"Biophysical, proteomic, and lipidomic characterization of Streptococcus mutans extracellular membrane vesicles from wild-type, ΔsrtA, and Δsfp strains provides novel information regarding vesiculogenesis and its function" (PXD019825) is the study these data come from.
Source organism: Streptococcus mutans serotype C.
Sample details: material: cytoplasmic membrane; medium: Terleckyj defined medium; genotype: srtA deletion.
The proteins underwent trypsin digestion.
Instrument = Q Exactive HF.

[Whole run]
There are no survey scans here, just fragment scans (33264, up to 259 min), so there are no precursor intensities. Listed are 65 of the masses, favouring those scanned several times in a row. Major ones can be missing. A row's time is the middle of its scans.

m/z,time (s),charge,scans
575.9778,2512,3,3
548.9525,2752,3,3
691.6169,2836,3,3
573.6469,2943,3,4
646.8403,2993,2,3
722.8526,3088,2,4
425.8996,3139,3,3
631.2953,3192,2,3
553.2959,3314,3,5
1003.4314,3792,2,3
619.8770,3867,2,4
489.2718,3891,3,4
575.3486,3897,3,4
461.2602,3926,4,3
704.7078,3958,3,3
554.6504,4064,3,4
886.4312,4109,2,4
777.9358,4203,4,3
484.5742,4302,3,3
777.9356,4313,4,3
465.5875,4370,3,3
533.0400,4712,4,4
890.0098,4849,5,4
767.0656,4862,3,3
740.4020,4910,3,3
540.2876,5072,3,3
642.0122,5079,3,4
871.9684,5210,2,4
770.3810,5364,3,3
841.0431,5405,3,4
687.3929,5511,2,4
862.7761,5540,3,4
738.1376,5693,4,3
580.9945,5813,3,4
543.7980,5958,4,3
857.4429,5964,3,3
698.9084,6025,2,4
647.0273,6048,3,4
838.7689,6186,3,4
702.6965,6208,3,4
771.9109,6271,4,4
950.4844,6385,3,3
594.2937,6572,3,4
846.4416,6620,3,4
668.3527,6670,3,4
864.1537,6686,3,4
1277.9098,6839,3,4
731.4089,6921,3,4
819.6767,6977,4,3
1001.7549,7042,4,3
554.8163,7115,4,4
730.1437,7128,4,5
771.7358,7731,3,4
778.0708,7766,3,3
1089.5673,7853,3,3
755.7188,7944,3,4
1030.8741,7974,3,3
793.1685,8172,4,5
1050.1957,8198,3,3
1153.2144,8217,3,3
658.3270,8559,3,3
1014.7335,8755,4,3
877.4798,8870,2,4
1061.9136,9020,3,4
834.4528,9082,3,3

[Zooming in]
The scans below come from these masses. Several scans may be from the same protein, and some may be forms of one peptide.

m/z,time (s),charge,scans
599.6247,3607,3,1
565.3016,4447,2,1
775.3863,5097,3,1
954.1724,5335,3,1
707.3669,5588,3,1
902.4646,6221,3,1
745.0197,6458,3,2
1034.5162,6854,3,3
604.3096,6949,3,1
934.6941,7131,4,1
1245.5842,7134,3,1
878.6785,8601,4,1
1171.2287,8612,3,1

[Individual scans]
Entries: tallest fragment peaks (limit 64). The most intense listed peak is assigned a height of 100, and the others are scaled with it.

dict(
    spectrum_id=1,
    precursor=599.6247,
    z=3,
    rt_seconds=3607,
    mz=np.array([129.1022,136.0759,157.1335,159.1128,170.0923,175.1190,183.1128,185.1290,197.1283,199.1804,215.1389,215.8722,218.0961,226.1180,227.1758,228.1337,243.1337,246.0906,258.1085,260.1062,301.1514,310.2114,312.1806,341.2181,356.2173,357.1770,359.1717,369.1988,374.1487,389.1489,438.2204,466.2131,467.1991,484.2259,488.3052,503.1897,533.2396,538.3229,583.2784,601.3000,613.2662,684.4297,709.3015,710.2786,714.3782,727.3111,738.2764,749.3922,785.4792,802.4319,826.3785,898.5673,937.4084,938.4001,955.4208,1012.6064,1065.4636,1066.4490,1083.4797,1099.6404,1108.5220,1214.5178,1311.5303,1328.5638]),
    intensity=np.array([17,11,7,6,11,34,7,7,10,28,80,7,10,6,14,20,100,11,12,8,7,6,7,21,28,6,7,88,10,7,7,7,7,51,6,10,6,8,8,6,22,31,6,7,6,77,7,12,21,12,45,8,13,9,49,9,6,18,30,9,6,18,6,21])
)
Marked peaks:
y1	175.12
y2	312.18
y3	369.20
y4	484.23
y5	613.27
y6	727.31
y7	826.38
y8	955.42
y9	1083.48
y10	1214.52
y11	1328.56
b2	243.13
b3	356.22
b6	714.38
y4-H2O	466.21
y4-NH3	467.20
y6-H2O	709.30
y6-NH3	710.28
y8-H2O	937.41
y8-NH3	938.40
y9-H2O	1065.46
y9-NH3	1066.45
y9-H2O++	533.24
y11-NH3	1311.53
a2	215.14
internal-LI-CO	199.18
internal-NM-CO	218.10
internal-LI	227.18
internal-IN	228.13
internal-NM	246.09
internal-QE	258.11
internal-MQ	260.11
internal-LIN	341.22
internal-QEV	357.18
internal-INM	359.17
internal-NMQ	374.15
internal-MQE	389.15
internal-NMQE	503.19
Rank 1: IELINMQEVNEN[Deamidated]GHR
Confidence: 99%
Protein: Transmembrane protein (SMU_2066c, Q8DRY9)

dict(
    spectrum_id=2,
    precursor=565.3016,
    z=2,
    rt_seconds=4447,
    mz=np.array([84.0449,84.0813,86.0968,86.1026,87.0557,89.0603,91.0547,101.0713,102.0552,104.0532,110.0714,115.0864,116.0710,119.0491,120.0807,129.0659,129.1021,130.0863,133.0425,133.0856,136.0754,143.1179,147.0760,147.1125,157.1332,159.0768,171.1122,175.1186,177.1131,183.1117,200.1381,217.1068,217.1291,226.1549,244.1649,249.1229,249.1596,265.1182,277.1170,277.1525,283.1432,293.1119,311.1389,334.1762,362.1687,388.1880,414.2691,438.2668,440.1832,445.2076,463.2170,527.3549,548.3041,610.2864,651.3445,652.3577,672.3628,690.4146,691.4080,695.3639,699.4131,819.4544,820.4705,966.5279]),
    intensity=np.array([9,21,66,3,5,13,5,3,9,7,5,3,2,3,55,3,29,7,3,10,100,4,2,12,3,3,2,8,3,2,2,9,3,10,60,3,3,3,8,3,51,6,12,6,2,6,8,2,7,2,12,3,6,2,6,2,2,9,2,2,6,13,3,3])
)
Marked peaks:
y1	147.11
y2	244.16
y4	414.27
y5	527.35
y6	690.41
y7	819.45
y8	966.53
b2	311.14
b3	440.18
y1-H2O	129.10
y1-NH3	130.09
y2-H2O	226.15
a2	283.14
internal-IG-CO	143.12
internal-IG	171.11
internal-FE-CO	249.12
internal-YI-CO	249.16
internal-EY-CO	265.12
internal-FE	277.12
internal-YI	277.15
internal-EY	293.11
internal-YIG	334.18
internal-EYIG	463.22
imm(E-H2O)	84.04
imm(K-NH3)	84.08
imm(L/I)	86.10
imm(E)	102.06
imm(F)	120.08
imm(Y)	136.08
Rank 1: YFEYIGIPK
Confidence: 99%
Protein: Transmembrane protein (SMU_2066c, Q8DRY9)

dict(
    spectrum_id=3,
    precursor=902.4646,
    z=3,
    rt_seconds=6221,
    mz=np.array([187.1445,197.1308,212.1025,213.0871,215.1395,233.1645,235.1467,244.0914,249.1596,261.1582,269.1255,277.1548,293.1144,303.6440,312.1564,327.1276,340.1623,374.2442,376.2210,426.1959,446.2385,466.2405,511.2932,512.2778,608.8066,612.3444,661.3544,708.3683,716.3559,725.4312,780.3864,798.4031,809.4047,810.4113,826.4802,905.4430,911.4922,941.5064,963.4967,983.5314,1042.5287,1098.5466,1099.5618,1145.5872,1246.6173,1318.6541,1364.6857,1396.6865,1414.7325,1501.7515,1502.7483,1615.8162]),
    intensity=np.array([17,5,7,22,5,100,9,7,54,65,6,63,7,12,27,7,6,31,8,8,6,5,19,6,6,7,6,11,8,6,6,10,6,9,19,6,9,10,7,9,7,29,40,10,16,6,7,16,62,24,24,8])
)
Marked peaks:
y4	511.29
y5	612.34
y6	725.43
y7	826.48
y8	941.51
y10	1099.56
y13	1414.73
y14	1501.75
y18++	963.50
b2	261.16
b3	374.24
b6	780.39
a2	233.16
internal-TL-CO	187.14
internal-NP	212.10
internal-PD	213.09
internal-TL	215.14
internal-EN	244.09
internal-IY-CO	249.16
internal-IY	277.15
internal-YE	293.11
internal-PDV	312.16
internal-NPD	327.13
internal-NPDV	426.20
internal-LTHN	466.24
y14 M+1	1502.75
Rank 1: FIIYENPDVLSPAFGTN[Deamidated]TLTHNIK
Confidence: 90%
Protein: Transmembrane protein (SMU_2066c, Q8DRY9)

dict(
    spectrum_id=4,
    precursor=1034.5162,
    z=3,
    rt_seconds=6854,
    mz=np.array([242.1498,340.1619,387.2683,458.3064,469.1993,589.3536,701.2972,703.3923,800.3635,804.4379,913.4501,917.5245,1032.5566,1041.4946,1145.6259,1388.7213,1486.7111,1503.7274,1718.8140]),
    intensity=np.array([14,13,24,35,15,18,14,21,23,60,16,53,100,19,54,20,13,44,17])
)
Marked peaks:
y3	387.27
y4	458.31
y5	589.35
y6	703.39
y7	804.44
y8	917.52
y9	1032.56
y10	1145.63
y12	1388.72
y13	1503.73
y15	1718.81
b6	701.30
b7	800.36
b8	913.45
b9	1041.49
y13-NH3	1486.71
internal-LQ	242.15
internal-PNQ	340.16
Rank 1: TPNQEMVLQLQTSQDDQLDLTNMALVR
Confidence: 99%
Protein: Transmembrane protein (SMU_2066c, Q8DRY9)

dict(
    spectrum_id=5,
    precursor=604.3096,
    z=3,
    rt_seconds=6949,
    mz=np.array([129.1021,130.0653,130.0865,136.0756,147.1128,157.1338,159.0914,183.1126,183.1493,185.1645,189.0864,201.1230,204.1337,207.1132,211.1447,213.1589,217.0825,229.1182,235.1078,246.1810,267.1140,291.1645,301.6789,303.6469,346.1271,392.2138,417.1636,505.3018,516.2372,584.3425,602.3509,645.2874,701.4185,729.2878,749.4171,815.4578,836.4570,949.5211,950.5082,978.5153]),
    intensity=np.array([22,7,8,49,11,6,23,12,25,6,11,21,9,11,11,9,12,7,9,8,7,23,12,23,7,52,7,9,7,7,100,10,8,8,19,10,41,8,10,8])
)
Marked peaks:
y1	147.11
y2	204.13
y3	291.16
y4	392.21
y5	505.30
y6	602.35
y6++	301.68
y7	749.42
y8	836.46
y9	949.52
b2	217.08
b3	346.13
b4	417.16
y1-H2O	129.10
y1-NH3	130.09
y6-H2O	584.34
b7-H2O	729.29
a2	189.09
internal-SL-H2O	183.11
internal-PI-CO	183.15
internal-SL	201.12
internal-SF-CO	207.11
internal-PI	211.14
internal-SF	235.11
imm(W)	159.09
Rank 1: TDEAWGSLLSFPITSGK isolated at M+2
Confidence: 99%
Protein: Transmembrane protein (SMU_2066c, Q8DRY9)

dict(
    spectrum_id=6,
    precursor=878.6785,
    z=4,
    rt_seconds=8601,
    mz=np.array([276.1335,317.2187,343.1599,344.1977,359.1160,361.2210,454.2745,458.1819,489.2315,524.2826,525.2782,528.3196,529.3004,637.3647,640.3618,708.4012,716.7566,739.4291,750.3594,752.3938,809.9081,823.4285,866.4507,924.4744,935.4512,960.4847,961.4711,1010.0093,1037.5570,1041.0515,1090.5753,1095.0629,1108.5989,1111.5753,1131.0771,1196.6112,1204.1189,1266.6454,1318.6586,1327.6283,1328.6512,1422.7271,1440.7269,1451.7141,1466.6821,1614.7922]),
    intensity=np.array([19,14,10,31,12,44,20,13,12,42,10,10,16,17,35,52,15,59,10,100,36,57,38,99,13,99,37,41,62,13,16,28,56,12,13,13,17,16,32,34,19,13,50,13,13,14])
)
Marked peaks:
y3	361.22
y4	524.28
y5	637.36
y6	708.40
y7	823.43
y8	924.47
y9	1037.56
y10	1108.60
y12	1266.65
y15	1614.79
b5	529.30
y3-NH3	344.20
y10-H2O	1090.58
Rank 1: STINLFNSMGDVGGNAATFYANGTALTDALYSVR
Confidence: 90%
Protein: Transmembrane protein (SMU_2066c, Q8DRY9)

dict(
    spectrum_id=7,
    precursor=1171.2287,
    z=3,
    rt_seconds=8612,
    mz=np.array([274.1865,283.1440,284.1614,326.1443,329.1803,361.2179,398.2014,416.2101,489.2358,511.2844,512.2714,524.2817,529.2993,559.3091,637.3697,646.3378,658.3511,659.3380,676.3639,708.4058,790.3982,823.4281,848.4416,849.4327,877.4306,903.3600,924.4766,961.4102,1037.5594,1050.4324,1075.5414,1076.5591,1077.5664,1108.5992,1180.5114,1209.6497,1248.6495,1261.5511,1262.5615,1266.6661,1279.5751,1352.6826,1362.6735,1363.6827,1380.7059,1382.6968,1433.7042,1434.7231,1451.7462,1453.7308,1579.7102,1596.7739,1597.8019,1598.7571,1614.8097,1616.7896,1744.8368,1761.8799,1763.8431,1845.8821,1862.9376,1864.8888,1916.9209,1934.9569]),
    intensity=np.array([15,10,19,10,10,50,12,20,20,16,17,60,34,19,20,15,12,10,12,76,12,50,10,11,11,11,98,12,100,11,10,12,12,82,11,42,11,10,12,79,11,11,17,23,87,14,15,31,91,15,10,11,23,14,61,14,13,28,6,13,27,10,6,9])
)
The same neutral mass as scan 6, at another charge and at about the same time. Recurring here: that scan's y5, y6, y7, y8, y9, y10, y12 and y15.
Marked peaks:
y2	274.19
y3	361.22
y4	524.28
y5	637.37
y6	708.41
y7	823.43
y8	924.48
y9	1037.56
y10	1108.60
y11	1209.65
y12	1266.67
y13	1380.71
y14	1451.75
y15	1614.81
y16	1761.88
y17	1862.94
b4	416.21
b5	529.30
b6	676.36
b7	790.40
b8	877.43
y12-H2O	1248.65
y13-NH3	1363.68
y14-NH3	1434.72
y15-NH3	1597.80
y16-NH3	1744.84
y17-NH3	1845.88
y18-NH3	1916.92
b3-H2O	284.16
b4-H2O	398.20
b5-H2O	511.28
b5-NH3	512.27
b6-H2O	658.35
b6-NH3	659.34
b12-NH3	1262.56
internal-TIN	329.18
Rank 1: STINLFNSMGDVGGNAATFYANGTALTDALYSVR
Confidence: 99%
Protein: Transmembrane protein (SMU_2066c, Q8DRY9)

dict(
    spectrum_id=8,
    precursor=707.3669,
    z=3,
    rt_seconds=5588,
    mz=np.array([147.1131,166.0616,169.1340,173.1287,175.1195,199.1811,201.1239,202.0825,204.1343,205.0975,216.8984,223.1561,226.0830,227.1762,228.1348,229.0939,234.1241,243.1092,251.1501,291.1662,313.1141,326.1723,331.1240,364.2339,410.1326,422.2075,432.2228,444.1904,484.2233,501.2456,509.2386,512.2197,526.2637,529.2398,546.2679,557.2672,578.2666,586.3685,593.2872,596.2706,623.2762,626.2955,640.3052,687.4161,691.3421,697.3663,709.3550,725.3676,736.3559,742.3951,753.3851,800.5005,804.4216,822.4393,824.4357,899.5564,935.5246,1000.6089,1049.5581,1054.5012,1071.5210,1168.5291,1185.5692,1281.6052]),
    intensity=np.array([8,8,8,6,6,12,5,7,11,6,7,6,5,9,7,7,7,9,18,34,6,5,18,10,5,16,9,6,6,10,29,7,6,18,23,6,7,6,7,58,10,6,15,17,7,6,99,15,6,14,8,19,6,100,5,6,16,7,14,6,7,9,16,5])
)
Marked peaks:
y1	147.11
y2	204.13
y3	291.17
y4	422.21
y5	509.24
y6	596.27
y7	709.36
y8	822.44
y9	935.52
y10	1049.56
b2	205.10
b4	432.22
b5	546.27
b7	742.40
b10	1071.52
b11	1185.57
y7-H2O	691.34
y8-H2O	804.42
b5-NH3	529.24
b6-NH3	626.30
b7-NH3	725.37
b10-NH3	1054.50
b11-NH3	1168.53
internal-LS-CO	173.13
internal-II-CO	199.18
internal-LS	201.12
internal-SN	202.08
internal-II	227.18
internal-IN	228.13
internal-NN	229.09
internal-NQ	243.11
internal-PVSNQ	526.26
internal-PVSNQN	640.31
Rank 1: FGINNPVSNQNIILSSMSGK
Confidence: 99%
Protein: Transmembrane protein (SMU_2066c, Q8DRY9)
Apparently also in the isolation window: TNDIAGDGTTTATVLTQAIVR (3+, m/z 706.71): y1 175.12, b3 331.12, y5 586.37, y6 687.42, y7 800.50, y9 1000.61

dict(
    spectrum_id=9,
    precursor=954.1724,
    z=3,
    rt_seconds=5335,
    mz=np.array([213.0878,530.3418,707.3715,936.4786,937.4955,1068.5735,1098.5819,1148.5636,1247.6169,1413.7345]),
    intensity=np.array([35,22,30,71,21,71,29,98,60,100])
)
Marked peaks:
y10	1098.58
y13	1413.73
y13++	707.37
b4	530.34
b7	936.48
b9	1148.56
Rank 1: RFIIYENPDVLSPAFGTNTLTHNIK
Confidence: 60%
Protein: Transmembrane protein (SMU_2066c, Q8DRY9), if the peptide is right

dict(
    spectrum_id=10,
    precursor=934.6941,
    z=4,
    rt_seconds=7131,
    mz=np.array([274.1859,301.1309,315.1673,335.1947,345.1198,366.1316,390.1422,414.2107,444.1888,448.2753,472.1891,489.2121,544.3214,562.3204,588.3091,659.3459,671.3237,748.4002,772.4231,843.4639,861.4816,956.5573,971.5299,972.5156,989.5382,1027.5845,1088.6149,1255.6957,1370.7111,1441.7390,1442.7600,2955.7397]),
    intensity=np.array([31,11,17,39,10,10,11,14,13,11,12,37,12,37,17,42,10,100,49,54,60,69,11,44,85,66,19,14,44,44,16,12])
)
Marked peaks:
y3	335.19
y4	448.28
y5	562.32
y6	748.40
y7	861.48
y8	989.54
y9	1088.61
b4	390.14
b5	489.21
y7-H2O	843.46
y8-H2O	971.53
y8-NH3	972.52
b5-NH3	472.19
b7-H2O	671.32
internal-YH	301.13
internal-SYD	366.13
internal-LWN	414.21
Rank 1: SMGNVSIMLNNQWYHYSQSYDQVQLWNLTSK isolated at M+1
Confidence: 80%
Protein: Transmembrane protein (SMU_2066c, Q8DRY9), if the peptide is right

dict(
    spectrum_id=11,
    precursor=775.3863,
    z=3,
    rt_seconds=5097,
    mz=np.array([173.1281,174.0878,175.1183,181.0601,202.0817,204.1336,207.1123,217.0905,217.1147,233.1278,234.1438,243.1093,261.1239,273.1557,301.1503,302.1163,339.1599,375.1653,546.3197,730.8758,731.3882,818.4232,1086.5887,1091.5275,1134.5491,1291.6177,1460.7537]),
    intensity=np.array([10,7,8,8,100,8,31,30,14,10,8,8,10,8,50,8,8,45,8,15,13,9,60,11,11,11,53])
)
Marked peaks:
y2	204.13
y5	546.32
y10	1086.59
y13	1460.75
y13++	730.88
b2	202.08
b3	301.15
a2	174.09
a3	273.16
internal-PY-CO	233.13
internal-PY	261.12
internal-PYN	375.17
Rank 1: SNVMMTSIPYNPGWTVKVDGK
Confidence: 90%
Protein: Transmembrane protein (SMU_2066c, Q8DRY9)

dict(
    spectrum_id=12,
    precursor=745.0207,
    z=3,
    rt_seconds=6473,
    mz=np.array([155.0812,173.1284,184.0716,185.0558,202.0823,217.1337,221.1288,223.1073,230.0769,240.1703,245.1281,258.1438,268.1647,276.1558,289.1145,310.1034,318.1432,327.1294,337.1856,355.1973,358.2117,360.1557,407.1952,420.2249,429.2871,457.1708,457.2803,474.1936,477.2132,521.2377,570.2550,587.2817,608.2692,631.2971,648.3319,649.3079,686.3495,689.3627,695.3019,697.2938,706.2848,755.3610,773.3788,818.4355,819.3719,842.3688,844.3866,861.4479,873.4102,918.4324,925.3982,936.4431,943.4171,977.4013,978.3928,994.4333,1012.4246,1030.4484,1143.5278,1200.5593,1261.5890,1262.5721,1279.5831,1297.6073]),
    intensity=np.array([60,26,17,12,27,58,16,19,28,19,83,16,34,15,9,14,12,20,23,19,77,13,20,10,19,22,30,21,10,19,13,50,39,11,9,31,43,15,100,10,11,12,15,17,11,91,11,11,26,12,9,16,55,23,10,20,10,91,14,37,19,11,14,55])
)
Marked peaks:
y2	276.16
y3	407.20
y4	521.24
y5	608.27
y6	695.30
y7	842.37
y8	943.42
y9	1030.45
y10	1143.53
y11	1200.56
y12	1297.61
y12++	649.31
b2	230.08
b3	327.13
b4	474.19
b5	587.28
b6	686.35
b7	773.38
b8	936.44
y2-H2O	258.14
y8-H2O	925.40
b3-NH3	310.10
b4-NH3	457.17
b5-NH3	570.26
b8-H2O	918.43
a2	202.08
internal-PG	155.08
internal-PF-CO	217.13
internal-PF	245.13
internal-PGL	268.16
internal-SSN	289.11
internal-YPG	318.14
internal-PGLS	355.20
internal-PFL	358.21
internal-DPF	360.16
internal-PFLV	457.28
Rank 1: NDPFLVSYPGLSTFSSNMEK
Confidence: 99%
Protein: Transmembrane protein (SMU_2066c, Q8DRY9)

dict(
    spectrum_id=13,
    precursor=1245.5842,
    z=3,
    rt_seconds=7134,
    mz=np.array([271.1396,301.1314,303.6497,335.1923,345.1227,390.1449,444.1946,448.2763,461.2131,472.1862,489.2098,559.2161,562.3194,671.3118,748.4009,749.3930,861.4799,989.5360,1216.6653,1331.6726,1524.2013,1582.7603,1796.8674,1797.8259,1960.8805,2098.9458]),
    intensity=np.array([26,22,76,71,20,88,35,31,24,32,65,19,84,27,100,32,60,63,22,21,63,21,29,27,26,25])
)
Marked peaks:
y3	335.19
y4	448.28
y5	562.32
y6	748.40
y7	861.48
y8	989.54
y10	1216.67
y11	1331.67
y15	1796.87
b4	390.14
b5	489.21
b5-NH3	472.19
b6-NH3	559.22
b7-H2O	671.31
a5	461.21
internal-GNV	271.14
internal-YH	301.13
Rank 1: SMGNVSIMLNNQWYHYSQSYDQVQLWNLTSK
Confidence: 90%
Protein: Transmembrane protein (SMU_2066c, Q8DRY9)

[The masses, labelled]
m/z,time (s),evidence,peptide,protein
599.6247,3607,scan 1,IELINMQEVNEN[Deamidated]GHR,Transmembrane protein (Q8DRY9)
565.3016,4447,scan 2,YFEYIGIPK,Transmembrane protein (Q8DRY9)
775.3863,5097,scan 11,SNVMMTSIPYNPGWTVKVDGK,Transmembrane protein (Q8DRY9)
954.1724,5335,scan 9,RFIIYENPDVLSPAFGTNTLTHNIK (uncertain),"Transmembrane protein (Q8DRY9), if the peptide is right"
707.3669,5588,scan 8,FGINNPVSNQNIILSSMSGK,Transmembrane protein (Q8DRY9)
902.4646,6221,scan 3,FIIYENPDVLSPAFGTN[Deamidated]TLTHNIK,Transmembrane protein (Q8DRY9)
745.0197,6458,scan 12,NDPFLVSYPGLSTFSSNMEK,Transmembrane protein (Q8DRY9)
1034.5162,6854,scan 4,TPNQEMVLQLQTSQDDQLDLTNMALVR,Transmembrane protein (Q8DRY9)
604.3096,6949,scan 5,TDEAWGSLLSFPITSGK isolated at M+2,Transmembrane protein (Q8DRY9)
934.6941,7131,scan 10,SMGNVSIMLNNQWYHYSQSYDQVQLWNLTSK isolated at M+1 (uncertain),"Transmembrane protein (Q8DRY9), if the peptide is right"
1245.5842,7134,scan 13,SMGNVSIMLNNQWYHYSQSYDQVQLWNLTSK,Transmembrane protein (Q8DRY9)
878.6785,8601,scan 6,STINLFNSMGDVGGNAATFYANGTALTDALYSVR,Transmembrane protein (Q8DRY9)
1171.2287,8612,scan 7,STINLFNSMGDVGGNAATFYANGTALTDALYSVR,Transmembrane protein (Q8DRY9)

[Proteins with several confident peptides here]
- Scans 1, 2, 3, 4, 5, 6, 7, 8, 11, 12 and 13: 10 peptides of Transmembrane protein (SMU_2066c, Q8DRY9). These scans cover residues 593-646, 690-733, 737-760, 796-853, 891-911 and 915-931 of its 974 residues. Scans 9 and 10 may belong here too.